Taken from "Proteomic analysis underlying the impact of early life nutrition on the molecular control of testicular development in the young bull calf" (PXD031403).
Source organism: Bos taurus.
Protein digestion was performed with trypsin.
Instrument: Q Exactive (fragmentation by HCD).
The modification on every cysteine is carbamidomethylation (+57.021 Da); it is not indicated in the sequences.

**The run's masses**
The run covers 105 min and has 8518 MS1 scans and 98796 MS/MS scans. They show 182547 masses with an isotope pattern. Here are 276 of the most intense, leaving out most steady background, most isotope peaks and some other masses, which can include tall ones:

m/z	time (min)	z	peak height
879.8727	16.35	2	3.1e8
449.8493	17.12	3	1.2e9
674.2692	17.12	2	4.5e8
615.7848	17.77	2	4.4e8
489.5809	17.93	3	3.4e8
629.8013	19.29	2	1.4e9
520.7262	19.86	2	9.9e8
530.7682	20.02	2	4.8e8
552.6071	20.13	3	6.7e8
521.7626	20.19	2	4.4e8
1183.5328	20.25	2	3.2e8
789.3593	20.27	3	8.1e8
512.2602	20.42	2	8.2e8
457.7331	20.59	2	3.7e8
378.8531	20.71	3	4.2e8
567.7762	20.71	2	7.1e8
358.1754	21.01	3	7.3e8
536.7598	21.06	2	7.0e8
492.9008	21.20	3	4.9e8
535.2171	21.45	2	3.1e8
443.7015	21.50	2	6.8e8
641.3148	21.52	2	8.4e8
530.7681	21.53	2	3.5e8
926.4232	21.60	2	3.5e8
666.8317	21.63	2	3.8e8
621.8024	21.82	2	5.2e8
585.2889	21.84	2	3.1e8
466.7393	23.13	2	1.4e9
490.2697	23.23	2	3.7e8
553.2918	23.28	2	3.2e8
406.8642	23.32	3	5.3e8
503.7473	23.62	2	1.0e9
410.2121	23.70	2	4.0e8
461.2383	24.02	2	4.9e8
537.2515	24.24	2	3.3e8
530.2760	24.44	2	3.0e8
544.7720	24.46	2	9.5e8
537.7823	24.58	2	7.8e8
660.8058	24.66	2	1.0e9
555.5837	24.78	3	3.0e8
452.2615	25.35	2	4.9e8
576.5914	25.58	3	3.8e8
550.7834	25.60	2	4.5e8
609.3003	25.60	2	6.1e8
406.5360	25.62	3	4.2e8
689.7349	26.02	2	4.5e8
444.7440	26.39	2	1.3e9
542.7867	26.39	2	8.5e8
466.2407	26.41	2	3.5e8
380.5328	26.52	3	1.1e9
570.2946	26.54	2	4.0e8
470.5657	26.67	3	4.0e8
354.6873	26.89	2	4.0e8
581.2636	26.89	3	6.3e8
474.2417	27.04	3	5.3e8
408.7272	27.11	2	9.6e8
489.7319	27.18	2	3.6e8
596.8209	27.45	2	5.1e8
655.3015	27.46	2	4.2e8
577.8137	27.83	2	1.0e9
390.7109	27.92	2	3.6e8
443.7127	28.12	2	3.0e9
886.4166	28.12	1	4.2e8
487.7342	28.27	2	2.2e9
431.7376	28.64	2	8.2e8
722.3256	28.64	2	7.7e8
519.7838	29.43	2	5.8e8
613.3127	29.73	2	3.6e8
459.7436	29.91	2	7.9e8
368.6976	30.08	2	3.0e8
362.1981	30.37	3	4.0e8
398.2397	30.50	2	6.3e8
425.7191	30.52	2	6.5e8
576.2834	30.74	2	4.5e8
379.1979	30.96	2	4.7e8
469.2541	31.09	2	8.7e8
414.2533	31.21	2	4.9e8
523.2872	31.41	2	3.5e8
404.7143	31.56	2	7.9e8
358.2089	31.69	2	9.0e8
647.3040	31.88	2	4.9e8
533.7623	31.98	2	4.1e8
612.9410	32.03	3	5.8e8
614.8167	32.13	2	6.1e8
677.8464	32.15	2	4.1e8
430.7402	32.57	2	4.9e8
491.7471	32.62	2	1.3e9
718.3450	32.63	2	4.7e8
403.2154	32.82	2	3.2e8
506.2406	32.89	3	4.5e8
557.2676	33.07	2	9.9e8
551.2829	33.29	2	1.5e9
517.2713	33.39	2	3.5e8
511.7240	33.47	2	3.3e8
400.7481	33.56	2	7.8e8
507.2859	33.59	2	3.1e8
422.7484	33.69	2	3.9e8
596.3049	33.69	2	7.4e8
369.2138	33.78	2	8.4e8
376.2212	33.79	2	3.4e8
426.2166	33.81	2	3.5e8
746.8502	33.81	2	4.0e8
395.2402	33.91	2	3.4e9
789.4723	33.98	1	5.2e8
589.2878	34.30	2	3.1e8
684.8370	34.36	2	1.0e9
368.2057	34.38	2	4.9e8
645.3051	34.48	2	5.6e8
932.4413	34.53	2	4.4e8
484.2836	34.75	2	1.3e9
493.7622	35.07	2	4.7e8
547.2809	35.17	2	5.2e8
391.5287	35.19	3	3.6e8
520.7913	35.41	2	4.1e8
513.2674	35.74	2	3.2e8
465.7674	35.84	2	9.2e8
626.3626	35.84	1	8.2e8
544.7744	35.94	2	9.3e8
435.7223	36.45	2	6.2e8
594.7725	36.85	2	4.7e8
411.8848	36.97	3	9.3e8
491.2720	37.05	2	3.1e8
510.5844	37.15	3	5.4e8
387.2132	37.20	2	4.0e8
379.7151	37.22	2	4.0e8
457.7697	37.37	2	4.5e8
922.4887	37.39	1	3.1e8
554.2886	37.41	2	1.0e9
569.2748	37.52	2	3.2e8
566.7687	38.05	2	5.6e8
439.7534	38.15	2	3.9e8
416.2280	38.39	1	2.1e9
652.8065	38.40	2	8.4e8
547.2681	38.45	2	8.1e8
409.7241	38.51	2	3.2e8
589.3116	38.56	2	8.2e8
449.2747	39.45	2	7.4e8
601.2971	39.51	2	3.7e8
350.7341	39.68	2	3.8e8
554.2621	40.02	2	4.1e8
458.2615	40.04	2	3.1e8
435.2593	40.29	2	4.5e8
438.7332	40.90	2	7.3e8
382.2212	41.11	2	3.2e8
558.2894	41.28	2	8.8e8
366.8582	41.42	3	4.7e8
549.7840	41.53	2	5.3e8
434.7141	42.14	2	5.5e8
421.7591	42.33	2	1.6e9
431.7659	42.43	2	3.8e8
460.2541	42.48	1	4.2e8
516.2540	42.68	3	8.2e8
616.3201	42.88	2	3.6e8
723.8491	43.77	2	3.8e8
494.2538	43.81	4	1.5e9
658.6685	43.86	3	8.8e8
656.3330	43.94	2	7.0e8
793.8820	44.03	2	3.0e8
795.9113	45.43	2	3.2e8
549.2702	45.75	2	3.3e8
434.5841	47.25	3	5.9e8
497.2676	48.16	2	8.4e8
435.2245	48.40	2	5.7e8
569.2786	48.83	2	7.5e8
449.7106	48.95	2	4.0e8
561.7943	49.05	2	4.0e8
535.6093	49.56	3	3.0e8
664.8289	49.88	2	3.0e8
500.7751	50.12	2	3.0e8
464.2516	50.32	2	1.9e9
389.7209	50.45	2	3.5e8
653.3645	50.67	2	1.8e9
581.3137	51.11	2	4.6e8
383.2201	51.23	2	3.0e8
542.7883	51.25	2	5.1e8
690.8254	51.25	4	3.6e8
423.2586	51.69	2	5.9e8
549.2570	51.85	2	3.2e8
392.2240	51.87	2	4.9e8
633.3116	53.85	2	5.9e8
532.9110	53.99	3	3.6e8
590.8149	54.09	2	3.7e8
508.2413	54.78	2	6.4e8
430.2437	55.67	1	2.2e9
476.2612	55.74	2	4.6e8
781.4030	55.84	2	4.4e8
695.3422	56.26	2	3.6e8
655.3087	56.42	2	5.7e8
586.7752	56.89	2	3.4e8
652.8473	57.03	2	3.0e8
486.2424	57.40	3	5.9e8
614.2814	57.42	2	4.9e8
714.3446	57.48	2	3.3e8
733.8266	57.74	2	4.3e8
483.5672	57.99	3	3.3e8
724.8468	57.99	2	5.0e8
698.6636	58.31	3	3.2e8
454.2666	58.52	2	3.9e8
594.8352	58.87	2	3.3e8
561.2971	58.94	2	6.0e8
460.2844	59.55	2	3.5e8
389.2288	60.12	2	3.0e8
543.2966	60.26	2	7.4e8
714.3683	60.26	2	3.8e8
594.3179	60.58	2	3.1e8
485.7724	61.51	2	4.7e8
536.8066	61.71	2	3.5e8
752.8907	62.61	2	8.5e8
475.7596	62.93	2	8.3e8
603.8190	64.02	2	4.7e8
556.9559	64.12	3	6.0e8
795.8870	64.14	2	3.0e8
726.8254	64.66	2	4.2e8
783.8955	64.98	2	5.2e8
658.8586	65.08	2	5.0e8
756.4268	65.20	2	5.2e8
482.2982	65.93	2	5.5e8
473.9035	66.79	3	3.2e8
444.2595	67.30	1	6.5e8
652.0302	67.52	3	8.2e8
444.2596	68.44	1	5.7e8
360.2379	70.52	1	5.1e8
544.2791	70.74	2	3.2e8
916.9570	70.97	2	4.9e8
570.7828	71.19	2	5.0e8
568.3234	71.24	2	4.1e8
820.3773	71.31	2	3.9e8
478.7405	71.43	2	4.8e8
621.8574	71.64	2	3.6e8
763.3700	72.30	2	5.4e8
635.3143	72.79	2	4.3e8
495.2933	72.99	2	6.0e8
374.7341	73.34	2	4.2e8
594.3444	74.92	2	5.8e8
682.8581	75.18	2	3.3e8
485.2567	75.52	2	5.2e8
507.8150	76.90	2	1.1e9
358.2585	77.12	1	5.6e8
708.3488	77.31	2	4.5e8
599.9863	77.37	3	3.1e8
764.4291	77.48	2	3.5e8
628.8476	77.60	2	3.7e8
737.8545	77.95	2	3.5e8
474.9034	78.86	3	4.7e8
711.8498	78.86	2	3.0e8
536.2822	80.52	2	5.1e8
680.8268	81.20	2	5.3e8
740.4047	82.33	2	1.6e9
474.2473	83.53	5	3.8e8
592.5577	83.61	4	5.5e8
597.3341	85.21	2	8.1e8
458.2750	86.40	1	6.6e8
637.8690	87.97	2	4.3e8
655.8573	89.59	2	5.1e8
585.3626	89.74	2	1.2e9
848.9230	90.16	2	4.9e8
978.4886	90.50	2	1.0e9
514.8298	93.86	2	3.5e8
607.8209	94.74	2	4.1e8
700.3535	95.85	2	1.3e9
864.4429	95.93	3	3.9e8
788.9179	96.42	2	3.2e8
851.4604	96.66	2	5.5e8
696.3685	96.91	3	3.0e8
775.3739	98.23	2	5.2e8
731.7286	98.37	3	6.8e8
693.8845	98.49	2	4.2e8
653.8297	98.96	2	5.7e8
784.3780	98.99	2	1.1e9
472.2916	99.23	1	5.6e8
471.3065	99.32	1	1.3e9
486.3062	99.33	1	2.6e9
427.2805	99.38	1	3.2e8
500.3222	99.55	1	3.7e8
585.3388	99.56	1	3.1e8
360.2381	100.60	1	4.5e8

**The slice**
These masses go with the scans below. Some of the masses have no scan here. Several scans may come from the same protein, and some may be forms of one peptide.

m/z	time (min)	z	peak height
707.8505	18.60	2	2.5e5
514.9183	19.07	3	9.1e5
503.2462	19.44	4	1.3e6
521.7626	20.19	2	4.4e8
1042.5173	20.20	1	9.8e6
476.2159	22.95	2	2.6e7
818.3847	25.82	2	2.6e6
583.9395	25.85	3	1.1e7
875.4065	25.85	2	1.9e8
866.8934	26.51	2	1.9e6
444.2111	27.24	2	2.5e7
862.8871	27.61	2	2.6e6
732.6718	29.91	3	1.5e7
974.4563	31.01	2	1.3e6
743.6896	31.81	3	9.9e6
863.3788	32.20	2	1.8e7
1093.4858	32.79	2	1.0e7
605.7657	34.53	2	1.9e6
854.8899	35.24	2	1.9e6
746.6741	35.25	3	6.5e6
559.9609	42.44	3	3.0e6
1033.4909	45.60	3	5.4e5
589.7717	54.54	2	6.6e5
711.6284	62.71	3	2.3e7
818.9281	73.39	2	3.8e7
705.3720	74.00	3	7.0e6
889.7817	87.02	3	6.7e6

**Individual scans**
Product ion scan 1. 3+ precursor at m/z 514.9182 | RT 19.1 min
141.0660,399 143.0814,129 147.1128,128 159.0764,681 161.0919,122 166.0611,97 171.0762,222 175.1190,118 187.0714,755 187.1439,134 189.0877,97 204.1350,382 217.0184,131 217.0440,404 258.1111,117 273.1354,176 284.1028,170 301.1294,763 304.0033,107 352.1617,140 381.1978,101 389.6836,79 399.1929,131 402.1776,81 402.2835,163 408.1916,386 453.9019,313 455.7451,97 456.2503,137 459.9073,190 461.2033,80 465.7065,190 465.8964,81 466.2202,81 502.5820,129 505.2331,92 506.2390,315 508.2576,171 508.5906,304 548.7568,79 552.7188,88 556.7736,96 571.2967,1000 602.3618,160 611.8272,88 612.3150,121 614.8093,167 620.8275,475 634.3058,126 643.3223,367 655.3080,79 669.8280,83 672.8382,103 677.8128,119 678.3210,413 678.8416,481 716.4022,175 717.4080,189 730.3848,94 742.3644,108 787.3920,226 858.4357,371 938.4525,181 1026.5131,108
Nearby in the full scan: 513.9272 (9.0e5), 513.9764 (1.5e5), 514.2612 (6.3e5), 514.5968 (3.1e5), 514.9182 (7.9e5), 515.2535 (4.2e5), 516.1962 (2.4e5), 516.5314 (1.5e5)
Labelled peaks: 147.11 is y(1) +K, 204.14 is y(2) +G, 505.23 is y(5) +GED, 730.38 is y(7) +PK, 787.39 is y(8) +G, 858.44 is y(9) +A, 571.30 is y(12)^2 +P(+15.99)GI, 614.81 is y(13)^2 +S, 643.32 is y(14)^2 +G, 678.84 is y(15)^2 +A, 187.07 is b(2) +GE, 258.11 is b(3) +A, 634.31 is y(14)-18^2, 669.83 is y(15)-18^2, 159.08 is a(2)
Likeliest peptide: GEAGSP(+15.99)GIAGPKGEDGK, probability 70%
Protein: Collagen alpha-1(III) chain (COL3A1, P04258), if the peptide is right

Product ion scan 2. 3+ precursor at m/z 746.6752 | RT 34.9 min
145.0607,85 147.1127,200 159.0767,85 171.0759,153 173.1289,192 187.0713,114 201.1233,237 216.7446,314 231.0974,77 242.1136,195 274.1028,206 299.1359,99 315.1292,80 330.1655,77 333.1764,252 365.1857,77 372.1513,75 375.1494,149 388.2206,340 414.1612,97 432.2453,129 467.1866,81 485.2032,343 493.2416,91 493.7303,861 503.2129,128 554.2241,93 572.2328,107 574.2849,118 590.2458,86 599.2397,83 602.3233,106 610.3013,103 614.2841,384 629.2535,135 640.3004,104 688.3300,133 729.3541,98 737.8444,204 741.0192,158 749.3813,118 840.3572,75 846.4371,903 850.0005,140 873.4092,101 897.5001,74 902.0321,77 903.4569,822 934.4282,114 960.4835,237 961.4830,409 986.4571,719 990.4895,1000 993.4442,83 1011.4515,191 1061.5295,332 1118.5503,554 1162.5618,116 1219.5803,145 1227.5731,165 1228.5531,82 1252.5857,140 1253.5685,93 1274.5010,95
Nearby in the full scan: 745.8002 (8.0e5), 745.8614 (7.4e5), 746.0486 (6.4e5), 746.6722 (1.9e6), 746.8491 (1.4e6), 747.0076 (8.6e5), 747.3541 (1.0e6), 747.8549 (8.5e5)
Labelled peaks: 147.11 is y(1) +K, 388.22 is y(4) +P(+15.99)GA, 574.28 is y(6) +GE, 688.33 is y(7) +N, 873.41 is y(9) +GQ, 986.46 is y(10) +P(+15.99), 493.73 is y(10)^2, 1227.57 is y(13) +P(+15.99)GA, 614.28 is y(13)^2, 187.07 is b(2) +GE, 315.13 is b(3) +Q, 372.15 is b(4) +G, 1011.45 is b(11), 201.12 is y(2)-17, 993.44 is b(11)-18, 159.08 is a(2), 242.11 is int. P(+15.99)GA, 299.14 is int. P(+15.99)GQ, 414.16 is int. NGEP(+15.99), 493.24 is int. PP(+15.99)GPAG, 599.24 is int. P(+15.99)GQNGE
Likeliest peptide: GEQGPP(+15.99)GPAGFP(+15.99)GAP(+15.99)GQNGEP(+15.99)GAK, probability 25% or GEQGP(+15.99)PGPAGFP(+15.99)GAP(+15.99)GQNGEP(+15.99)GAK, probability 10%
Localization is not certain.
Protein: Collagen alpha-1(III) chain (COL3A1, P04258), if the peptide is right

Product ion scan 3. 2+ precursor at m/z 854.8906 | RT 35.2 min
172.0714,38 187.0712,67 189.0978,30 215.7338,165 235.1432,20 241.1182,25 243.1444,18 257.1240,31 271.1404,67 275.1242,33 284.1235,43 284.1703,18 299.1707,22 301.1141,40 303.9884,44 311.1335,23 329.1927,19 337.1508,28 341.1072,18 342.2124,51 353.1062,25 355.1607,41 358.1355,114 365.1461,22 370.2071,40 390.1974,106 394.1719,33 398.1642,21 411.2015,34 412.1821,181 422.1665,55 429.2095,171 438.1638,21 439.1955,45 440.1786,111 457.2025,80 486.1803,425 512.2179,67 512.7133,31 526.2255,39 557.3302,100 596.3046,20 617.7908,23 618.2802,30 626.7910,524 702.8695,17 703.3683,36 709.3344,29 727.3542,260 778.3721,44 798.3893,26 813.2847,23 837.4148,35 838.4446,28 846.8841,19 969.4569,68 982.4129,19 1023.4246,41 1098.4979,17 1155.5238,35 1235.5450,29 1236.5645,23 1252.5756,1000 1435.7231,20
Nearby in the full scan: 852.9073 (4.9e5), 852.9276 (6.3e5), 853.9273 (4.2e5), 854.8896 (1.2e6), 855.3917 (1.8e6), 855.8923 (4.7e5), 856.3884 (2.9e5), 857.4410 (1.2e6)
Labelled peaks: 329.19 is y(3) +GPR, 727.35 is y(7), 798.39 is y(8) +A, 969.46 is y(10) +NG, 1098.50 is y(11) +E, 1155.52 is y(12) +G, 1252.58 is y(13) +P, 626.79 is y(13)^2, 187.07 is b(2) +GE, 301.11 is b(3) +N, 358.14 is b(4) +G, 457.20 is b(5) +V, 982.41 is b(11), 1235.55 is y(13)-17, 617.79 is y(13)-18^2, 618.28 is y(13)-17^2, 341.11 is b(4)-17, 439.20 is b(5)-18, 440.18 is b(5)-17, 429.21 is a(5), 172.07 is int. NG, 271.14 is int. NGV, 284.12 is int. PGE, 398.16 is int. PGEN, 526.23 is int. PGENGA
Likeliest peptide: GENGVPGENGAPGPM(+15.99)GPR, probability 99%
Protein: a variant or close relative of Collagen alpha-1(III) chain (COL3A1, P04258)

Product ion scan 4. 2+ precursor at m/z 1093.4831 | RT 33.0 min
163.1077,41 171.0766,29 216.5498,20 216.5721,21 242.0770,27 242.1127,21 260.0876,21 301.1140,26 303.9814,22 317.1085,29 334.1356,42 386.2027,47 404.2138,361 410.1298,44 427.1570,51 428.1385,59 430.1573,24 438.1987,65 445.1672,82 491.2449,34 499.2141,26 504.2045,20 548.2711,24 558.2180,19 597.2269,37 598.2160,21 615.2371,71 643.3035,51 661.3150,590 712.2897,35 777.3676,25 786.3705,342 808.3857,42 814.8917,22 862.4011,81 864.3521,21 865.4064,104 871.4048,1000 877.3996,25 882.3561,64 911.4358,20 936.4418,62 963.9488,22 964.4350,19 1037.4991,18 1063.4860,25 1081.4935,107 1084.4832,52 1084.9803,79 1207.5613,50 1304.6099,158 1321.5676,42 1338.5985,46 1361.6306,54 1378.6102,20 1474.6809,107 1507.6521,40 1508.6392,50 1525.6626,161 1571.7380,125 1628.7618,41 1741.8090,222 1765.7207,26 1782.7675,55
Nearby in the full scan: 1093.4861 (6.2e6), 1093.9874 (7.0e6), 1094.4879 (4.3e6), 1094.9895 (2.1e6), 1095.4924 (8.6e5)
Labelled peaks: none made
Likeliest peptide: not identified

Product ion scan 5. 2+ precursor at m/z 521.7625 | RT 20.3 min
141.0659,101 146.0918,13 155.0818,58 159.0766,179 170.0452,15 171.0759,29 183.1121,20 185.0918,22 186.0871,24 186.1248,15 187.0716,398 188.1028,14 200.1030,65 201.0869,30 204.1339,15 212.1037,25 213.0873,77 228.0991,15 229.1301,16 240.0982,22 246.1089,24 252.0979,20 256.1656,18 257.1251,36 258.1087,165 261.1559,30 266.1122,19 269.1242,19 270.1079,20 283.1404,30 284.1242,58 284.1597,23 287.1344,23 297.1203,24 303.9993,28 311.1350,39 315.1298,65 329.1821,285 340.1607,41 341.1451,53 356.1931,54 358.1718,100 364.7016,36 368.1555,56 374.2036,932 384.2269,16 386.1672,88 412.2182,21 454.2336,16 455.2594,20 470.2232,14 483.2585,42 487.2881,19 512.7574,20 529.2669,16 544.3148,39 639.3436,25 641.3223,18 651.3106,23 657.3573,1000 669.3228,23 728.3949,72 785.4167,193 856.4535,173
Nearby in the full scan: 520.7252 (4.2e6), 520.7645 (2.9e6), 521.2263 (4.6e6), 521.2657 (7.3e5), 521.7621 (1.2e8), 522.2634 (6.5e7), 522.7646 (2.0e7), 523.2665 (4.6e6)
Labelled peaks: 204.13 is y(2) +GK, 261.16 is y(3) +G, 374.20 is y(4) +P(+15.99), 487.29 is y(5) +I, 544.31 is y(6) +G, 657.36 is y(7) +P(+15.99), 329.18 is y(7)^2, 728.39 is y(8) +A, 364.70 is y(8)^2, 785.42 is y(9) +G, 856.45 is y(10) +A, 187.07 is b(2) +GE, 258.11 is b(3) +A, 315.13 is b(4) +G, 386.17 is b(5) +A, 669.32 is b(8) +P(+15.99)GI, 186.12 is y(2)-18, 356.19 is y(4)-18, 240.10 is b(3)-18, 297.12 is b(4)-18, 368.16 is b(5)-18, 651.31 is b(8)-18, 159.08 is a(2), 287.13 is a(4), 358.17 is a(5), 641.32 is a(8), 512.76 is precursor-18^2, 171.08 is int. P(+15.99)G, 185.09 is int. AP(+15.99), 200.10 is int. AGA, 201.09 is int. EA, 228.10 is int. P(+15.99)GG, 284.16 is int. P(+15.99)GI, 454.23 is int. P(+15.99)GIP(+15.99)G
Likeliest peptide: GEAGAP(+15.99)GIP(+15.99)GGK, probability 90%
Protein: Collagen alpha-1(III) chain (COL3A1, P04258)

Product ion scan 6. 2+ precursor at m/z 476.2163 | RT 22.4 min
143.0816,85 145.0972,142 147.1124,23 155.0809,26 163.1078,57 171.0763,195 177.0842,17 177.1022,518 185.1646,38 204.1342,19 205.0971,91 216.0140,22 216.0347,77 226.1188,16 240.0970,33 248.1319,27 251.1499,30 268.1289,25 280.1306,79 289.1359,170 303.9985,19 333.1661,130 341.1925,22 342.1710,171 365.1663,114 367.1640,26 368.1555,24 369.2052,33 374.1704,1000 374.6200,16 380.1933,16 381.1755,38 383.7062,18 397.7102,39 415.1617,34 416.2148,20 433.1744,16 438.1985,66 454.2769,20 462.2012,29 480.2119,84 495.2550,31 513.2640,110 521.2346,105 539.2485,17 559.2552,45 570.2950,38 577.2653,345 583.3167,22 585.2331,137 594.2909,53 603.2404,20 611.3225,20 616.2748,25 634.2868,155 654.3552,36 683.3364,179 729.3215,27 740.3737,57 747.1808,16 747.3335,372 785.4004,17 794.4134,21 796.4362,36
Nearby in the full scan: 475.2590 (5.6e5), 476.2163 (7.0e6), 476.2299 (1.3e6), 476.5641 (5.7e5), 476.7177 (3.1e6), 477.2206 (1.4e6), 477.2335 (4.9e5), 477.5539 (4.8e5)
Labelled peaks: 147.11 is y(1) +K, 577.27 is y(5), 289.14 is y(5)^2, 634.29 is y(6) +G, 747.33 is y(7) +P(+15.99), 374.17 is y(7)^2, 205.10 is b(2) +GF, 513.26 is y(5)-64, 683.34 is y(7)-64, 342.17 is y(7)-64^2, 177.10 is a(2), 143.08 is int. P(+15.99)G-28, 171.08 is int. P(+15.99)G
Likeliest peptide: GFP(+15.99)GP(+15.99)P(+15.99)GM(+15.99)K, probability 60%
Protein: Collagen alpha-1(III) chain (COL3A1, P04258), if the peptide is right

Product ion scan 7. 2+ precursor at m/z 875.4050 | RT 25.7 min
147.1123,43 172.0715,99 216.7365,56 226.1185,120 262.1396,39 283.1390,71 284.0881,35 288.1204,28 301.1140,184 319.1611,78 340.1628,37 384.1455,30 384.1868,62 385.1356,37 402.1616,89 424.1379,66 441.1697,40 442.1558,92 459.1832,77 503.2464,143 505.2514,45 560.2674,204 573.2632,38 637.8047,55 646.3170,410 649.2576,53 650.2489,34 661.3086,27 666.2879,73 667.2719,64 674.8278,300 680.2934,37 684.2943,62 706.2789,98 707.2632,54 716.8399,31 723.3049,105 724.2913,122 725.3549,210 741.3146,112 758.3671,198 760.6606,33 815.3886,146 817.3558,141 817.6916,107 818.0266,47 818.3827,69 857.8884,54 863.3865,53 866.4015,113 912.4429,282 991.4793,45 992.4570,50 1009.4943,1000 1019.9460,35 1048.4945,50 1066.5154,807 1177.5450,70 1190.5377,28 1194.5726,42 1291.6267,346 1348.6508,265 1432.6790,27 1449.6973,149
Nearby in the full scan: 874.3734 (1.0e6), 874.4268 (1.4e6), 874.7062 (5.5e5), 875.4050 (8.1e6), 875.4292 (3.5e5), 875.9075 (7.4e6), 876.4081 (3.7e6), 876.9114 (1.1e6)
Labelled peaks: 147.11 is y(1) +K, 262.14 is y(2) +D, 319.16 is y(3) +G, 503.25 is y(5) +PS, 560.27 is y(6) +G, 661.31 is y(7) +T, 758.37 is y(8) +P, 815.39 is y(9) +G, 912.44 is y(10) +P, 1009.49 is y(11) +P, 505.25 is y(11)^2, 1066.52 is y(12) +G, 1194.57 is y(13) +Q, 1291.63 is y(14) +P, 646.32 is y(14)^2, 1348.65 is y(15) +G, 674.83 is y(15)^2, 1449.70 is y(16) +T, 725.35 is y(16)^2, 818.38 is y(18)^2 +GE, 172.07 is b(2) +NG, 301.11 is b(3) +E, 402.16 is b(4) +T, 459.18 is b(5) +G, 684.29 is b(7) +PQ, 741.31 is b(8) +G, 1190.54 is b(13), 991.48 is y(11)-18, 1177.55 is y(13)-17, 637.80 is y(14)-17^2, 1432.68 is y(16)-17, 716.84 is y(16)-17^2, 284.09 is b(3)-17, 385.14 is b(4)-17, 441.17 is b(5)-18, 442.16 is b(5)-17, 666.29 is b(7)-18, 667.27 is b(7)-17, 723.30 is b(8)-18, 724.29 is b(8)-17, 866.40 is precursor-18^2, 226.12 is int. PQ, 283.14 is int. GPQ, 288.12 is int. GET, 340.16 is int. GPQG, 384.19 is int. TGPQ
Likeliest peptide: NGETGPQGPPGPTGPSGDK, probability 99%
Protein: Collagen alpha-1(III) chain (COL3A1, P04258)

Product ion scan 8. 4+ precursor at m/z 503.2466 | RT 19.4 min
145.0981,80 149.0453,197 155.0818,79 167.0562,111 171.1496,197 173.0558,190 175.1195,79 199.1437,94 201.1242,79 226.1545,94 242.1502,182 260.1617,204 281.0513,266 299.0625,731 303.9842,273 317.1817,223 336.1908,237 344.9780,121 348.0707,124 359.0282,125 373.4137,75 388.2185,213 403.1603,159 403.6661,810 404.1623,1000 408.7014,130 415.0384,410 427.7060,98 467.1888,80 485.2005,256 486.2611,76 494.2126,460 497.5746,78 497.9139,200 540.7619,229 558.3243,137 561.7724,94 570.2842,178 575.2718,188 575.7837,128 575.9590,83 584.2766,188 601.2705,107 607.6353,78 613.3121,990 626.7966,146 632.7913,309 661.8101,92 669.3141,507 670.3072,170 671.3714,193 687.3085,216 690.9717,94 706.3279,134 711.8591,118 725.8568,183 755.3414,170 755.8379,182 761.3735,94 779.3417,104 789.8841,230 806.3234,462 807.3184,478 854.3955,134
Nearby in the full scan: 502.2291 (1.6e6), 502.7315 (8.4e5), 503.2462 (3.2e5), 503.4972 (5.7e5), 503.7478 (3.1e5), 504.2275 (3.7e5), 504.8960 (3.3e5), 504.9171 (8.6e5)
Labelled peaks: 260.16 is y(2) +P(+15.99)K, 317.18 is y(3) +G, 388.22 is y(4) +A, 558.32 is y(6) +GI, 671.37 is y(7) +P(+15.99), 336.19 is y(7)^2, 613.31 is y(19)^3, 173.06 is b(2) +GD, 626.80 is b(13)^2, 670.31 is b(14)^2 +S, 755.34 is b(16)^2 +P(+15.99)G, 584.28 is b(19)^3 +IAG, 242.15 is y(2)-18, 755.84 is b(16)^2 M+1
Likeliest peptide: GDP(+15.99)GPRGERGEAGSP(+15.99)GIAGP(+15.99)K, probability 30%
Protein: Collagen alpha-1(III) chain (COL3A1, P04258), if the peptide is right

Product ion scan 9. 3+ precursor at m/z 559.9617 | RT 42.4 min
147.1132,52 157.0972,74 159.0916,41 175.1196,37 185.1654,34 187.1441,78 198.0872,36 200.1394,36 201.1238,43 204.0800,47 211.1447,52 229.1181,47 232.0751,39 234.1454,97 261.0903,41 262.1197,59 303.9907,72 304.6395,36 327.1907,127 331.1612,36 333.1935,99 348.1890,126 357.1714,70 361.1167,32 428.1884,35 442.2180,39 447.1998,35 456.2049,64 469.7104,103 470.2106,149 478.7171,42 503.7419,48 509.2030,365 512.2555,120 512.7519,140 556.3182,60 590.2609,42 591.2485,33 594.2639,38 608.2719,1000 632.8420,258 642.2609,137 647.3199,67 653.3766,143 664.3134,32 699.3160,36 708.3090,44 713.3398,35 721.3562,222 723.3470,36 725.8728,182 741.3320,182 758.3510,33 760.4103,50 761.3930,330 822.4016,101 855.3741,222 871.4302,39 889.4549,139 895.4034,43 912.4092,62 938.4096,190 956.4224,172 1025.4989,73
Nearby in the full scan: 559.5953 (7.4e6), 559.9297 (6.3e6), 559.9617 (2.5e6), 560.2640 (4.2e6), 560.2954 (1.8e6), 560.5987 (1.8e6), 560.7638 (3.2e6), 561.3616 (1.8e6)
Labelled peaks: 175.12 is y(1) +R, 556.32 is y(6), 653.38 is y(7) +P, 327.19 is y(7)^2, 632.84 is y(13)^2, 725.87 is y(15)^2 +GE, 761.39 is y(16)^2 +A, 157.10 is b(2) +GV, 912.41 is b(10), 1025.50 is b(11) +L, 723.35 is b(8)-17, 895.40 is b(10)-17, 200.14 is a(3)
Likeliest peptide: GVAGEP(+15.99)GRDGLPGGPGLR, probability 35%
Protein: Collagen alpha-1(III) chain (COL3A1, P04258) (or a close relative), if the peptide is right

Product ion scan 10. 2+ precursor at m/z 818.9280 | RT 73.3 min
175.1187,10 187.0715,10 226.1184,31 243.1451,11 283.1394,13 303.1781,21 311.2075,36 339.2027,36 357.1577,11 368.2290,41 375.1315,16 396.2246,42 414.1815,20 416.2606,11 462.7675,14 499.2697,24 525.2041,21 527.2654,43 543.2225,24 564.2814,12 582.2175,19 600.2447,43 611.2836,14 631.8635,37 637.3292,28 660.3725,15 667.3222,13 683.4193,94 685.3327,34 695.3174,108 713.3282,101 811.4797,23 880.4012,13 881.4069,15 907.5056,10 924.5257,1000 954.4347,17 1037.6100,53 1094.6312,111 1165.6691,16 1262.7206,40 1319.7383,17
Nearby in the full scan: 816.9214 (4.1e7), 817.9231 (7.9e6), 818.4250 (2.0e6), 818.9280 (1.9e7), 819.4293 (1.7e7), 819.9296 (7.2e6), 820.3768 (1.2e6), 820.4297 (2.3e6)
Labelled peaks: 175.12 is y(1) +R, 303.18 is y(3) +GA, 416.26 is y(4) +I, 683.42 is y(7) +PGL, 811.48 is y(9) +GA, 924.53 is y(10) +P(+15.99), 462.77 is y(10)^2, 1037.61 is y(11) +I, 1094.63 is y(12) +G, 1165.67 is y(13) +A, 1262.72 is y(14) +P, 631.86 is y(14)^2, 1319.74 is y(15) +G, 660.37 is y(15)^2, 187.07 is b(2) +GE, 375.13 is b(4) +MG, 543.22 is b(6) +PA, 600.24 is b(7) +G, 713.33 is b(8) +I, 954.43 is b(11) +P(+15.99)GA, 907.51 is y(10)-17, 695.32 is b(8)-18, 685.33 is a(8), 226.12 is int. GPA, 283.14 is int. GPAG, 339.20 is int. PAGI, 357.16 is int. MGPA
Likeliest peptide: GEMGPAGIP(+15.99)GAPGLIGAR, probability 99%
Protein: Collagen alpha-1(III) chain (COL3A1, P04258)

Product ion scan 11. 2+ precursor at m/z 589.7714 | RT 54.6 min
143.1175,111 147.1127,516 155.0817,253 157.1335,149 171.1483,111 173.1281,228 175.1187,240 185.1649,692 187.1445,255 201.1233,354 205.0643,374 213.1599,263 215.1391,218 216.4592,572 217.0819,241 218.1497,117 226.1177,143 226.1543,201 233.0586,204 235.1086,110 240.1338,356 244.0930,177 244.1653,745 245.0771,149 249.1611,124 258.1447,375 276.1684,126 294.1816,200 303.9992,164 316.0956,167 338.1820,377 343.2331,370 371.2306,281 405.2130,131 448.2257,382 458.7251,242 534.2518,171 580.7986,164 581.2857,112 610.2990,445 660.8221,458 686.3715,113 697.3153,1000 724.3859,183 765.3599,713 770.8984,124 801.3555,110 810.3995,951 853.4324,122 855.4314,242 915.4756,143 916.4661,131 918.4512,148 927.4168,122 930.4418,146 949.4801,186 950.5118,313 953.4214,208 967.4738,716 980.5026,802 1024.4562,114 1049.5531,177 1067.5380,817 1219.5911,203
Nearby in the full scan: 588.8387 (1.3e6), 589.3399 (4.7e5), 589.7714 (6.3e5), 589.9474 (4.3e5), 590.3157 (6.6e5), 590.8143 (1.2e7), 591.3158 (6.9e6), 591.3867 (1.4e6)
Labelled peaks: 147.11 is y(1) +K, 448.23 is y(4) +P(+15.99)GM, 765.36 is y(7) +P(+15.99)GF, 953.42 is y(9) +GM, 1024.46 is y(10) +A, 155.08 is b(2) +GP, 226.12 is b(3) +A
Likeliest peptide: GPAGMP(+15.99)GFP(+15.99)GMK, probability 30% or GPAGMP(+15.99)GFPGM(+15.99)K, probability 5%
Localization is not certain.
Protein: Collagen alpha-1(III) chain (COL3A1, P04258), if the peptide is right

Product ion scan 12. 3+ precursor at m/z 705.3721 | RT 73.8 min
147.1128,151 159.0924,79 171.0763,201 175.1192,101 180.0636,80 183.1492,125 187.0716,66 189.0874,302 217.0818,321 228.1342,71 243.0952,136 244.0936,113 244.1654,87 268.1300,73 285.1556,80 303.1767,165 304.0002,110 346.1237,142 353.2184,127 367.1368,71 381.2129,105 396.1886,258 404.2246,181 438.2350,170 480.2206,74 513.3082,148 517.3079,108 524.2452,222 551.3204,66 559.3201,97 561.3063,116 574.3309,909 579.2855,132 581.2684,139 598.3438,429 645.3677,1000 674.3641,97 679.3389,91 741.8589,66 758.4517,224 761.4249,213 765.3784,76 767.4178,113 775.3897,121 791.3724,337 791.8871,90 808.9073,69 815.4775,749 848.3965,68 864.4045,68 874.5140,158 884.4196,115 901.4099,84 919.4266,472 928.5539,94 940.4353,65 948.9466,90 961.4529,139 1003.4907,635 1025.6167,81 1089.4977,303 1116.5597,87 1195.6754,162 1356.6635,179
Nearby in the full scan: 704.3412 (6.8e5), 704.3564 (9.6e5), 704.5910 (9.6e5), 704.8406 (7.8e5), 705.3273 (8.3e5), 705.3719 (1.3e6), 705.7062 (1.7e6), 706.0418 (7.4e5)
Labelled peaks: 175.12 is y(1) +R, 303.18 is y(3) +GA, 404.22 is y(4) +T, 517.31 is y(5) +L, 574.33 is y(6) +G, 645.37 is y(7) +A, 758.45 is y(8) +I, 815.48 is y(9) +G, 928.55 is y(10) +L, 1025.62 is y(11) +P, 513.31 is y(11)^2, 1195.68 is y(13) +P(+15.99)G, 598.34 is y(13)^2, 767.42 is y(17)^2, 396.19 is b(5), 524.25 is b(6) +Q, 581.27 is b(7) +G, 791.37 is b(9) +PP(+15.99), 848.40 is b(10) +G, 919.43 is b(11) +A, 1089.50 is b(13) +P(+15.99)G, 1356.66 is b(16) +PLG, 901.41 is b(11)-18, 171.08 is int. P(+15.99)G, 268.13 is int. P(+15.99)GP, 381.21 is int. P(+15.99)GPL, 438.24 is int. P(+15.99)GPLG, 551.32 is int. P(+15.99)GPLGI
Likeliest peptide: GAP(+15.99)GPQGPP(+15.99)GAP(+15.99)GPLGIAGLTGAR, probability 60%
Protein: Collagen alpha-1(III) chain (COL3A1, P04258), if the peptide is right

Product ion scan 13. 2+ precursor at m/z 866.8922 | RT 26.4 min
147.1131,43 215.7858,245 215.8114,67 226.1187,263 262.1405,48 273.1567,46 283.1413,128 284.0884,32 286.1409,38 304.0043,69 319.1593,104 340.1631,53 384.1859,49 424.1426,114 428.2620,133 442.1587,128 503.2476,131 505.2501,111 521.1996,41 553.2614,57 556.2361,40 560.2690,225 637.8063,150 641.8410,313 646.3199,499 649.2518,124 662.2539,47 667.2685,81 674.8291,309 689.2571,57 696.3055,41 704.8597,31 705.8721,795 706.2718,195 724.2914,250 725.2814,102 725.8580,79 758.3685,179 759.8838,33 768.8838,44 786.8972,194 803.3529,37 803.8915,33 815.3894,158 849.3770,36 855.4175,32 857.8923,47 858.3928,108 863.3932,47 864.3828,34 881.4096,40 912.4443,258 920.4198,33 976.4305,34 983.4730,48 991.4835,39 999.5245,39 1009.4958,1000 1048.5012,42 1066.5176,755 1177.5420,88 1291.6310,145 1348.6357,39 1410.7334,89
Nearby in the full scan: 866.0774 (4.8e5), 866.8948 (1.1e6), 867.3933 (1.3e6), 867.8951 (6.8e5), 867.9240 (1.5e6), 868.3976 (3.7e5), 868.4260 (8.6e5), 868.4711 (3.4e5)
Relative to scan 7, this peptide measures about 17.03 Da lighter. The peaks in common include scan 7's y(9), y(10), y(11), y(11)^2, y(12), y(14), y(14)^2 and y(15)^2. Moved by the same mass: scan 7's b(3) to 284.09, b(5) to 442.16, b(7) to 667.27, b(8) to 724.29.
Labelled peaks: 147.11 is y(1) +K, 262.14 is y(2) +D, 319.16 is y(3) +G, 503.25 is y(5) +PS, 560.27 is y(6) +G, 758.37 is y(8) +PT, 815.39 is y(9) +G, 912.44 is y(10) +P, 1009.50 is y(11) +P, 505.25 is y(11)^2, 1066.52 is y(12) +G, 1291.63 is y(14) +PQ, 646.32 is y(14)^2, 674.83 is y(15)^2 +G, 284.09 is b(3) +N(-17.03)GE, 442.16 is b(5) +TG, 667.27 is b(7) +PQ, 724.29 is b(8) +G, 991.48 is y(11)-18, 1048.50 is y(12)-18, 1177.54 is y(13)-17, 637.81 is y(14)-17^2, 424.14 is b(5)-18, 521.20 is b(6)-18, 857.89 is precursor-18^2, 226.12 is int. PQ, 283.14 is int. GPQ, 340.16 is int. GPQG, 384.19 is int. TGPQ
Likeliest peptide: N(-17.03)GETGPQGPPGPTGPSGDK, probability 70%
Protein: Collagen alpha-1(III) chain (COL3A1, P04258), if the peptide is right

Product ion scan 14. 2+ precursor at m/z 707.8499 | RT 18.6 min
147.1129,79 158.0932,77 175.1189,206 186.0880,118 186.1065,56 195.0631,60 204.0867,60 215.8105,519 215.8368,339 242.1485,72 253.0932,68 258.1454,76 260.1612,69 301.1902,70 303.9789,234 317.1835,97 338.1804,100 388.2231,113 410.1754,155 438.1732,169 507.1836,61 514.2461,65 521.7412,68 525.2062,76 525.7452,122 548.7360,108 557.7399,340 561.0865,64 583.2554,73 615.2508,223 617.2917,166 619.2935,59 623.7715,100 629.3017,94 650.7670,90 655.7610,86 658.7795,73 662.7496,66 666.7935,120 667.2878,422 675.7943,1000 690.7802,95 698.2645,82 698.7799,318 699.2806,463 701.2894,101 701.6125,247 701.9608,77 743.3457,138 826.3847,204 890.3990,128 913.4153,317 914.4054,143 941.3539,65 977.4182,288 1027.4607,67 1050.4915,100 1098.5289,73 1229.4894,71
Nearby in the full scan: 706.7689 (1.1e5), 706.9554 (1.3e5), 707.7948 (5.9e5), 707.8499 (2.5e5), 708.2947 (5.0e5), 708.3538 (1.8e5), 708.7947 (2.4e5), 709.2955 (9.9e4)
Labelled peaks: 147.11 is y(1) +K, 260.16 is y(2) +P(+15.99), 317.18 is y(3) +G, 388.22 is y(4) +A, 914.41 is b(10), 1027.46 is b(11) +I, 514.25 is b(11)^2, 1098.53 is b(12) +A, 583.26 is b(6)-17
Likeliest peptide: GERGEAGSP(+15.99)GIAGP(+15.99)K, probability 35%
Protein: Collagen alpha-1(III) chain (COL3A1, P04258), if the peptide is right

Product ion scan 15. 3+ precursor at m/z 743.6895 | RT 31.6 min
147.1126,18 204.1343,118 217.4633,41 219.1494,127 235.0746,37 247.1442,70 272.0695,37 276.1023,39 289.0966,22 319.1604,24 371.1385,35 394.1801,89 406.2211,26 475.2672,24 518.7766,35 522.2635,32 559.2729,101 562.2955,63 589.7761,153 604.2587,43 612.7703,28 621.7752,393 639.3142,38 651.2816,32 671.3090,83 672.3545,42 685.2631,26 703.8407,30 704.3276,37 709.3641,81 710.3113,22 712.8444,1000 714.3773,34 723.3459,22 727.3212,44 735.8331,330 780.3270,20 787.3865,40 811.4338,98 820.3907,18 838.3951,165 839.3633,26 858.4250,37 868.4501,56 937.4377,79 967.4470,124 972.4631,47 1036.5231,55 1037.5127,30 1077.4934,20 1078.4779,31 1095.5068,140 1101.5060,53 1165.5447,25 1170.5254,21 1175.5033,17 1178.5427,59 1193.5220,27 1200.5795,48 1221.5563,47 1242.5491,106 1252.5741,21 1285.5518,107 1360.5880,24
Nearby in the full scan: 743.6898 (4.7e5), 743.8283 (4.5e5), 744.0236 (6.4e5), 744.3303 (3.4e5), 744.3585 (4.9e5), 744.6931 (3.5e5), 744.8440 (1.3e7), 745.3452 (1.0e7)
Labelled peaks: 147.11 is y(1) +K, 714.38 is y(7), 811.43 is y(8) +P, 406.22 is y(8)^2, 868.45 is y(9) +G, 518.78 is y(11)^2 +PA, 710.31 is b(9), 1193.52 is b(16), 639.31 is y(15)-17^2, 723.35 is y(17)-17^2, 787.39 is y(19)-17^2, 1175.50 is b(16)-18
Likeliest peptide: GEGGPP(+15.99)GAAGPAGGSGPAGPP(+15.99)GP(+15.99)QGVK, probability 35%
Protein: Collagen alpha-1(III) chain (COL3A1, P04258), if the peptide is right

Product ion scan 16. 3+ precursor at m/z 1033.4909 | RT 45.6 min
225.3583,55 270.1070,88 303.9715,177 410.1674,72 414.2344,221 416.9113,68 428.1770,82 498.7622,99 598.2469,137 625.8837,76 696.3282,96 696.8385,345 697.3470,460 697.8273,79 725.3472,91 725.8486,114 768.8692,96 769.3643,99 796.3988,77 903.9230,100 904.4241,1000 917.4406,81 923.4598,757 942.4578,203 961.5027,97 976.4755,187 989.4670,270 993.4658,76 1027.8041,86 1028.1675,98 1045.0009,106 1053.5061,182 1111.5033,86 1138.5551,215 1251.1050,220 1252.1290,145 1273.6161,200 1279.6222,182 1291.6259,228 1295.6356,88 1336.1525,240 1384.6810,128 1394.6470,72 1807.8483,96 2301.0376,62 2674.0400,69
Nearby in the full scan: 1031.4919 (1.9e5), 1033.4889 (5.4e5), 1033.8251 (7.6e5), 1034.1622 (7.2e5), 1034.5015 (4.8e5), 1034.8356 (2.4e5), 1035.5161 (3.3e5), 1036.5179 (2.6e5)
Labelled peaks: 414.23 is y(4), 697.35 is y(7) +PGE, 498.76 is y(10)^2 +NGK, 1295.64 is y(13) +P(+15.99)GE, 696.84 is y(14)^2 +P, 725.35 is y(15)^2 +G, 768.87 is y(16)^2 +S, 1807.85 is y(19) +P(+15.99)GT, 904.42 is y(19)^2, 989.47 is y(21)^2 +GL, 1053.51 is y(22)^2 +Q, 1138.56 is y(24)^2 +GL, 1251.11 is y(26)^2 +PQ, 1279.62 is y(27)^2 +G, 1336.15 is y(28)^2 +P(+15.99), 1384.68 is y(29)^2 +P, 942.46 is y(30)^3 +G, 428.18 is b(5), 598.25 is b(7) +P(+15.99)G, 993.47 is b(11), 1291.63 is b(14) +QGL, 1045.00 is y(22)-17^2, 410.17 is b(5)-18, 1273.62 is b(14)-18, 1027.80 is precursor-17^3, 725.85 is y(15)^2 M+1, 769.36 is y(16)^2 M+1
Likeliest peptide: GDTGPP(+15.99)GPQGLQGLP(+15.99)GTSGPP(+15.99)GENGKPGEP(+15.99)GPK, probability 35%
Protein: Collagen alpha-1(III) chain (COL3A1, P04258), if the peptide is right

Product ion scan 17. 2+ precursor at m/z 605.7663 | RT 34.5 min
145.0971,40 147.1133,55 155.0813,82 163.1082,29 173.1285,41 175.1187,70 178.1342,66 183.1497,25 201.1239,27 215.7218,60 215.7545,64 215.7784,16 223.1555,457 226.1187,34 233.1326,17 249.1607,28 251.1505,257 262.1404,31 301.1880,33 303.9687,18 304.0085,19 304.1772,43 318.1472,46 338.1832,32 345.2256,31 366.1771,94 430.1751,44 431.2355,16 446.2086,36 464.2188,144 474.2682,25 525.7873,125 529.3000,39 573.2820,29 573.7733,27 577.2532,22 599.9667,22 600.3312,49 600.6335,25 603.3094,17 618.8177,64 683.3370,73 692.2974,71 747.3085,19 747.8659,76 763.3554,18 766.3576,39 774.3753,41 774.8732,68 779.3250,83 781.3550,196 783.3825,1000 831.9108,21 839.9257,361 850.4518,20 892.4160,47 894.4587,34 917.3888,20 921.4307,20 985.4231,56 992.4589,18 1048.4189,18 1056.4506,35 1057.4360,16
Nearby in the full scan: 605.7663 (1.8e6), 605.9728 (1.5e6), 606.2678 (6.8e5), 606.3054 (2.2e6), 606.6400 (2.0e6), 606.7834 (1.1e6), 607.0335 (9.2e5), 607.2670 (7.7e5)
Labelled peaks: 147.11 is y(1) +K, 464.22 is y(4) +P(+15.99)GM(+15.99), 781.36 is y(7) +P(+15.99)GF, 985.42 is y(9) +GM(+15.99), 1056.45 is y(10) +A, 577.25 is y(11)^2 +P, 155.08 is b(2) +GP, 226.12 is b(3) +A, 430.18 is b(5) +GM(+15.99), 747.31 is b(8) +P(+15.99)GF, 917.39 is b(10) +P(+15.99)G, 446.21 is y(4)-18, 366.18 is b(5)-64
Likeliest peptide: GPAGM(+15.99)P(+15.99)GFP(+15.99)GM(+15.99)K, probability 30%
Protein: Collagen alpha-1(III) chain (COL3A1, P04258), if the peptide is right

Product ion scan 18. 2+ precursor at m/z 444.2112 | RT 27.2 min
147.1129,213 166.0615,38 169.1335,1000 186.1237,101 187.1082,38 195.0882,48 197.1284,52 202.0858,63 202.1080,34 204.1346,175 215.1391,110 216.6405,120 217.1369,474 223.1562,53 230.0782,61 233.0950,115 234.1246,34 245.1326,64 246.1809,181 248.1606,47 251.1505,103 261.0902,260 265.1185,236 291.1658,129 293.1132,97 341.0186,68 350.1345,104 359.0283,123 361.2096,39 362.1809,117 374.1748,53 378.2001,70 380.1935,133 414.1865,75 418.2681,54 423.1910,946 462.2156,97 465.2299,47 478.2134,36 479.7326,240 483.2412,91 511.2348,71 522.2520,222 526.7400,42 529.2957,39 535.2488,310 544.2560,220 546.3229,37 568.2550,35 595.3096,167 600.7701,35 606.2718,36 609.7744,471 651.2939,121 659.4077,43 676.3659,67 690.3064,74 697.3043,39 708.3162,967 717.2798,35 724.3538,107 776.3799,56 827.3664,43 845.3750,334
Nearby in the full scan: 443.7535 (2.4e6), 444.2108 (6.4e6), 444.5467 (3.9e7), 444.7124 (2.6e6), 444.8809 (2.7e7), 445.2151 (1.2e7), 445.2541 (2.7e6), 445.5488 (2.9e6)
Labelled peaks: 147.11 is y(1) +K, 246.18 is y(2) +V, 361.21 is y(3) +D, 595.31 is y(5) +AY, 724.35 is y(6) +E, 293.11 is b(2) +YE, 265.12 is a(2)
Likeliest peptide: YEAYDVK, probability 60%
Protein: Collagen alpha-1(III) chain (COL3A1, P04258), if the peptide is right

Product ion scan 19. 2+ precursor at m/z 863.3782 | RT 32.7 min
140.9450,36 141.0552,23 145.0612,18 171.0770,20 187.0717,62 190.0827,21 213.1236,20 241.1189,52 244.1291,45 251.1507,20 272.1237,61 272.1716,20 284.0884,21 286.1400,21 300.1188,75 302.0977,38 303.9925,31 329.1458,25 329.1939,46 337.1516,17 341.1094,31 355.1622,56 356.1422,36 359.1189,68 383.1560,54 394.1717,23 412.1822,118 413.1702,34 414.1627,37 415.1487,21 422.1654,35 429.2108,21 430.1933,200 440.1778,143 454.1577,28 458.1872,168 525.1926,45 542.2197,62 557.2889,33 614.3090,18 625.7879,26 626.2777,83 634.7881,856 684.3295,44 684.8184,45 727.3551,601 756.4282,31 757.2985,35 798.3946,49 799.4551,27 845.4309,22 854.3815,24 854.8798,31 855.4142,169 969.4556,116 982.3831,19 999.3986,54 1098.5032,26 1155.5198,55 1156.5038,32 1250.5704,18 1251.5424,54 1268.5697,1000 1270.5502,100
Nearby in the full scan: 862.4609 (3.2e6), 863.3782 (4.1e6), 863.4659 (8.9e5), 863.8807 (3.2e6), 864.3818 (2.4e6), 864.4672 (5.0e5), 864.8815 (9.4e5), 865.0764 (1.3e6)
Labelled peaks: 272.17 is y(2) +PR, 329.19 is y(3) +G, 557.29 is y(5) +PM, 614.31 is y(6) +G, 727.36 is y(7) +P(+15.99), 798.39 is y(8) +A, 855.41 is y(9) +G, 1156.50 is y(12) +GED, 684.82 is y(14)^2 +VP(+15.99), 187.07 is b(2) +GE, 999.40 is b(11), 1251.54 is y(13)-18, 626.28 is y(13)-18^2, 284.09 is b(3)-17, 341.11 is b(4)-17, 440.18 is b(5)-17, 982.38 is b(11)-17, 854.38 is precursor-18^2, 854.88 is precursor-17^2, 300.12 is int. P(+15.99)GE, 302.10 is int. GED, 359.12 is int. GEDG, 415.15 is int. P(+15.99)GED
Likeliest peptide: GENGVP(+15.99)GEDGAP(+15.99)GPMGPR, probability 75%
Protein: Collagen alpha-1(III) chain (COL3A1, P04258), if the peptide is right

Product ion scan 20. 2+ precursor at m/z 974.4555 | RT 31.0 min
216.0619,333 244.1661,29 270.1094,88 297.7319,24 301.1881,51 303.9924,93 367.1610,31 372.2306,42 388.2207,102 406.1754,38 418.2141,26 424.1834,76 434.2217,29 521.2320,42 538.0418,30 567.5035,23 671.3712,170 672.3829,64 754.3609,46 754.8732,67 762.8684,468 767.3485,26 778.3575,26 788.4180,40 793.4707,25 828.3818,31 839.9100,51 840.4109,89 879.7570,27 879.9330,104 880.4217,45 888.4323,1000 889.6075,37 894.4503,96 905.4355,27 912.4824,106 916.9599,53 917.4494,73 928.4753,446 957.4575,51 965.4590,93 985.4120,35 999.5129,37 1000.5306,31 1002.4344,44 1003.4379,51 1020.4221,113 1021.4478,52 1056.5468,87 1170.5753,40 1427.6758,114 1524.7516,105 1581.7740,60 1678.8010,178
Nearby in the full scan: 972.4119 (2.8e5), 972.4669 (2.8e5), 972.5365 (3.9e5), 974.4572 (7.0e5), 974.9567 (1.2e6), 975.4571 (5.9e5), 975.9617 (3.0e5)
Labelled peaks: 244.17 is y(2) +PK, 301.19 is y(3) +G, 388.22 is y(4) +S, 671.37 is y(7) +P(+15.99)GI, 928.48 is y(10) +P(+15.99)GS, 999.51 is y(11) +A, 1056.55 is y(12) +G, 1170.58 is y(13) +N, 1427.68 is y(16) +P(+15.99)GS, 1524.75 is y(17) +P, 762.87 is y(17)^2, 1581.77 is y(18) +G, 1678.80 is y(19) +P, 839.91 is y(19)^2, 888.43 is y(20)^2 +P, 270.11 is b(3) +DGP, 367.16 is b(4) +P, 424.18 is b(5) +G, 521.23 is b(6) +P, 754.36 is y(17)-17^2, 879.93 is y(20)-17^2, 406.18 is b(5)-18, 1002.43 is b(12)-18, 965.46 is precursor-18^2, 840.41 is y(19)^2 M+1, 1003.44 is b(12)-18 M+1
Likeliest peptide: DGPPGPP(+15.99)GSNGAP(+15.99)GSP(+15.99)GISGPK, probability 70%
Protein: Collagen alpha-1(III) chain (COL3A1, P04258), if the peptide is right

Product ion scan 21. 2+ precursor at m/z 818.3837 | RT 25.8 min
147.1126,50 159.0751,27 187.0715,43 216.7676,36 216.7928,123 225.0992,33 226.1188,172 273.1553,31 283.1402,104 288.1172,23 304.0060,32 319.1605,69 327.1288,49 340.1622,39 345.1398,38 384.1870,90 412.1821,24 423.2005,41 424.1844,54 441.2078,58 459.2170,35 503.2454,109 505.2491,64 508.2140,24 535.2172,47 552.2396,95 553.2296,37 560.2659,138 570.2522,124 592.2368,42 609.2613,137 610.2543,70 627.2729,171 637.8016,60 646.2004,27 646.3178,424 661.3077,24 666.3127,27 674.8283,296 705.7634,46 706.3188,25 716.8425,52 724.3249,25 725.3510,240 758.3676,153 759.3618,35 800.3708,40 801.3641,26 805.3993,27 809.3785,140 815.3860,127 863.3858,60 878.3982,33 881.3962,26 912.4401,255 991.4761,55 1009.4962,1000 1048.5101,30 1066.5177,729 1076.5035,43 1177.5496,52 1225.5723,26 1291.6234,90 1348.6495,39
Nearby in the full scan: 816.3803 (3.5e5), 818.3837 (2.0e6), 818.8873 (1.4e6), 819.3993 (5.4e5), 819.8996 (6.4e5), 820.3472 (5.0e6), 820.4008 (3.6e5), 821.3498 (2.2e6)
Relative to scan 7, the neutral mass is about 114.04 Da lighter. The peaks in common include scan 7's y(11), y(11)^2, y(12), y(14), y(14)^2, y(15), y(15)^2 and y(16)^2. Shifted by that mass: that scan's b(3) to 187.07 (b(2) here), b(4) to 288.12 (b(3) here), b(5) to 345.14 (b(4) here), b(7) to 570.25 (b(6) here), b(8) to 627.27 (b(7) here).
Labelled peaks: 147.11 is y(1) +K, 319.16 is y(3) +GD, 503.25 is y(5) +PS, 560.27 is y(6) +G, 661.31 is y(7) +T, 758.37 is y(8) +P, 815.39 is y(9) +G, 912.44 is y(10) +P, 1009.50 is y(11) +P, 505.25 is y(11)^2, 1066.52 is y(12) +G, 1291.62 is y(14) +PQ, 646.32 is y(14)^2, 1348.65 is y(15) +G, 674.83 is y(15)^2, 725.35 is y(16)^2 +T, 187.07 is b(2) +GE, 288.12 is b(3) +T, 345.14 is b(4) +G, 570.25 is b(6) +PQ, 627.27 is b(7) +G, 724.32 is b(8) +P, 878.40 is b(10) +PG, 1076.50 is b(12) +PT, 991.48 is y(11)-18, 1048.51 is y(12)-18, 1177.55 is y(13)-17, 637.80 is y(14)-17^2, 666.31 is y(15)-17^2, 716.84 is y(16)-17^2, 327.13 is b(4)-18, 424.18 is b(5)-18, 552.24 is b(6)-18, 553.23 is b(6)-17, 609.26 is b(7)-18, 706.32 is b(8)-18, 159.08 is a(2), 809.38 is precursor-18^2, 226.12 is int. PQ, 283.14 is int. GPQ, 340.16 is int. GPQG, 384.19 is int. TGPQ
Likeliest peptide: GETGPQGPPGPTGPSGDK, probability 99%
Protein: Collagen alpha-1(III) chain (COL3A1, P04258)

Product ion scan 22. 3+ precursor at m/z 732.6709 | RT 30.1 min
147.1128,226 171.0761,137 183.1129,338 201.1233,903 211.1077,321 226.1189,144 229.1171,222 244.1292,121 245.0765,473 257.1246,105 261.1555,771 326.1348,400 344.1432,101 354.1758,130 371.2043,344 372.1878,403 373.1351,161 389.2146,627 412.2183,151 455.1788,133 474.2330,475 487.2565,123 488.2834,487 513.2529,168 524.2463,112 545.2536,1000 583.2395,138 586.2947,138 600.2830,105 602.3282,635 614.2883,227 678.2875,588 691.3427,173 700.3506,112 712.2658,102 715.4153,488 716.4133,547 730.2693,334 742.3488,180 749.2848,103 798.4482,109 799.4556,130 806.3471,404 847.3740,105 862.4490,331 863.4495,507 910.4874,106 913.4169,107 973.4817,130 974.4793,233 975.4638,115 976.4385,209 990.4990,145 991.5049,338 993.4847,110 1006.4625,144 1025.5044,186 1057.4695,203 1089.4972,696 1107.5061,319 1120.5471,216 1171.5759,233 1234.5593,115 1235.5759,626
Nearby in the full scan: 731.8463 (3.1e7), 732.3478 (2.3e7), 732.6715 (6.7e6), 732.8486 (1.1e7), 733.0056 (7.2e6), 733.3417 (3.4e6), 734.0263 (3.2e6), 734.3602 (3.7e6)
Labelled peaks: 474.23 is y(4), 678.29 is y(6) +GM(+15.99), 806.35 is y(7) +Q, 1089.50 is y(10) +P(+15.99)GL, 545.25 is y(10)^2, 257.12 is b(4), 354.18 is b(5) +P, 524.25 is b(7) +P(+15.99)G, 1006.46 is b(13), 1107.51 is b(14) +T, 614.29 is y(6)-64, 742.35 is y(7)-64, 1025.50 is y(10)-64, 513.25 is y(10)-64^2, 226.12 is int. AGP, 412.22 is int. P(+15.99)GLQ
Likeliest peptide: GAAGPP(+15.99)GPP(+15.99)GSAGTP(+15.99)GLQGM(+15.99)P(+15.99)GER, probability 35%
Protein: Collagen alpha-1(III) chain (COL3A1, P04258), if the peptide is right

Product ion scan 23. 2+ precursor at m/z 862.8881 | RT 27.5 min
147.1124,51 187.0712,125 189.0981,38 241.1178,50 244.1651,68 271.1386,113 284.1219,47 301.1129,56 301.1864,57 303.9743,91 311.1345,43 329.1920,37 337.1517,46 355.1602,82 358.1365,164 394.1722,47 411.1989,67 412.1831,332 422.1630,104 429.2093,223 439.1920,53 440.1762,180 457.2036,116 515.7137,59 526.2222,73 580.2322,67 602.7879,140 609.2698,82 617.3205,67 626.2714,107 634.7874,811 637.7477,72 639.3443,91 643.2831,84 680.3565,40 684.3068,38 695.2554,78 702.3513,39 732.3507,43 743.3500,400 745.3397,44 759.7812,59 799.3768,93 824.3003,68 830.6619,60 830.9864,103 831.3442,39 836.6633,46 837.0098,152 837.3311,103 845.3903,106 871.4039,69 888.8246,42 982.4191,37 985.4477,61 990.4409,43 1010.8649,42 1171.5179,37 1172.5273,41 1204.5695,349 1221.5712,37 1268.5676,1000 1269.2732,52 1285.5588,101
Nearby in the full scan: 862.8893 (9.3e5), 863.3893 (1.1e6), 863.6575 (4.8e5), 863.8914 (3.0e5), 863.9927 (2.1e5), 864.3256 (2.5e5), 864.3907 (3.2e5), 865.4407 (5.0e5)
Relative to scan 3, this peptide measures about 16.00 Da heavier. The peaks in common include scan 3's b(2), b(3), b(4), b(5), b(11) and y(3). Shifted by that mass, divided by the ion's charge: that scan's y(7) to 743.35, y(10) to 985.45, y(12) to 1171.52, y(13) to 1268.57, y(13)^2 to 634.79.
Labelled peaks: 329.19 is y(3) +GPR, 743.35 is y(7), 871.40 is y(9) +GA, 985.45 is y(10) +N, 1171.52 is y(12) +GE, 1268.57 is y(13) +P, 634.79 is y(13)^2, 187.07 is b(2) +GE, 301.11 is b(3) +N, 358.14 is b(4) +G, 457.20 is b(5) +V, 982.42 is b(11), 1204.57 is y(13)-64, 602.79 is y(13)-64^2, 626.27 is y(13)-17^2, 439.19 is b(5)-18, 440.18 is b(5)-17, 837.33 is b(9)-17, 429.21 is a(5), 271.14 is int. NGV, 284.12 is int. PGE, 526.22 is int. PGENGA, 1172.53 is y(12) M+1
Likeliest peptide: GENGVPGENGAP(+15.99)GPM(+15.99)GPR, probability 50% or GENGVPGENGAP(+15.99)GP(+15.99)MGPR, probability 10% or GENGVPGENGAP(+15.99)GPMGP(+15.99)R, probability 5%
Localization is not certain.
Protein: a variant or close relative of Collagen alpha-1(III) chain (COL3A1, P04258), if the peptide is right

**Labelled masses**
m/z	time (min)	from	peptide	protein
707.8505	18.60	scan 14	GERGEAGSP(+15.99)GIAGP(+15.99)K (only a guess)	COL3A1, if the peptide is right
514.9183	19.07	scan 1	GEAGSP(+15.99)GIAGPKGEDGK (uncertain)	COL3A1, if the peptide is right
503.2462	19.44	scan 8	GDP(+15.99)GPRGERGEAGSP(+15.99)GIAGP(+15.99)K (only a guess)	COL3A1, if the peptide is right
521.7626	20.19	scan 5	GEAGAP(+15.99)GIP(+15.99)GGK	COL3A1
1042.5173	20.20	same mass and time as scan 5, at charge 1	GEAGAP(+15.99)GIP(+15.99)GGK	COL3A1
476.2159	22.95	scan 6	GFP(+15.99)GP(+15.99)P(+15.99)GM(+15.99)K (uncertain)	COL3A1, if the peptide is right
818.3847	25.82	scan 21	GETGPQGPPGPTGPSGDK	COL3A1
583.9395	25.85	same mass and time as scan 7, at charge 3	NGETGPQGPPGPTGPSGDK	COL3A1
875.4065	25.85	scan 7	NGETGPQGPPGPTGPSGDK	COL3A1
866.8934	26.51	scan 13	N(-17.03)GETGPQGPPGPTGPSGDK (uncertain)	COL3A1, if the peptide is right
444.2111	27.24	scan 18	YEAYDVK (uncertain)	COL3A1, if the peptide is right
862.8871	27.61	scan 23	GENGVPGENGAP(+15.99)GPM(+15.99)GPR (uncertain)	a variant or close relative of COL3A1, if the peptide is right
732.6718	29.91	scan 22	GAAGPP(+15.99)GPP(+15.99)GSAGTP(+15.99)GLQGM(+15.99)P(+15.99)GER (only a guess)	COL3A1, if the peptide is right
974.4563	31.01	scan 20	DGPPGPP(+15.99)GSNGAP(+15.99)GSP(+15.99)GISGPK (uncertain)	COL3A1, if the peptide is right
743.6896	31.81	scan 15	GEGGPP(+15.99)GAAGPAGGSGPAGPP(+15.99)GP(+15.99)QGVK (only a guess)	COL3A1, if the peptide is right
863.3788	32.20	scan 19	GENGVP(+15.99)GEDGAP(+15.99)GPMGPR (uncertain)	COL3A1, if the peptide is right
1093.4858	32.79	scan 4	unknown	-
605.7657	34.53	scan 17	GPAGM(+15.99)P(+15.99)GFP(+15.99)GM(+15.99)K (only a guess)	COL3A1, if the peptide is right
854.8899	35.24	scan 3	GENGVPGENGAPGPM(+15.99)GPR	a variant or close relative of COL3A1
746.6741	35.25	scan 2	GEQGPP(+15.99)GPAGFP(+15.99)GAP(+15.99)GQNGEP(+15.99)GAK (only a guess)	COL3A1, if the peptide is right
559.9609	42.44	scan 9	GVAGEP(+15.99)GRDGLPGGPGLR (only a guess)	COL3A1 (or a close relative), if the peptide is right
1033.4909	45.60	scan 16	GDTGPP(+15.99)GPQGLQGLP(+15.99)GTSGPP(+15.99)GENGKPGEP(+15.99)GPK (only a guess)	COL3A1, if the peptide is right
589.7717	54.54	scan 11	GPAGMP(+15.99)GFP(+15.99)GMK (only a guess)	COL3A1, if the peptide is right
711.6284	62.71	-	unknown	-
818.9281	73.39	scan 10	GEMGPAGIP(+15.99)GAPGLIGAR	COL3A1
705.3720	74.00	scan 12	GAP(+15.99)GPQGPP(+15.99)GAP(+15.99)GPLGIAGLTGAR (uncertain)	COL3A1, if the peptide is right
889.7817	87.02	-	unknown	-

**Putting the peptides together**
- Scans 3, 5, 7, 10 and 21: 5 peptides of Collagen alpha-1(III) chain (COL3A1, P04258) or of its close relatives. Scans 1, 2, 6, 8, 9, 11, 12, 13, 14, 15, 16, 17, 18, 19, 20, 22 and 23 may belong here too.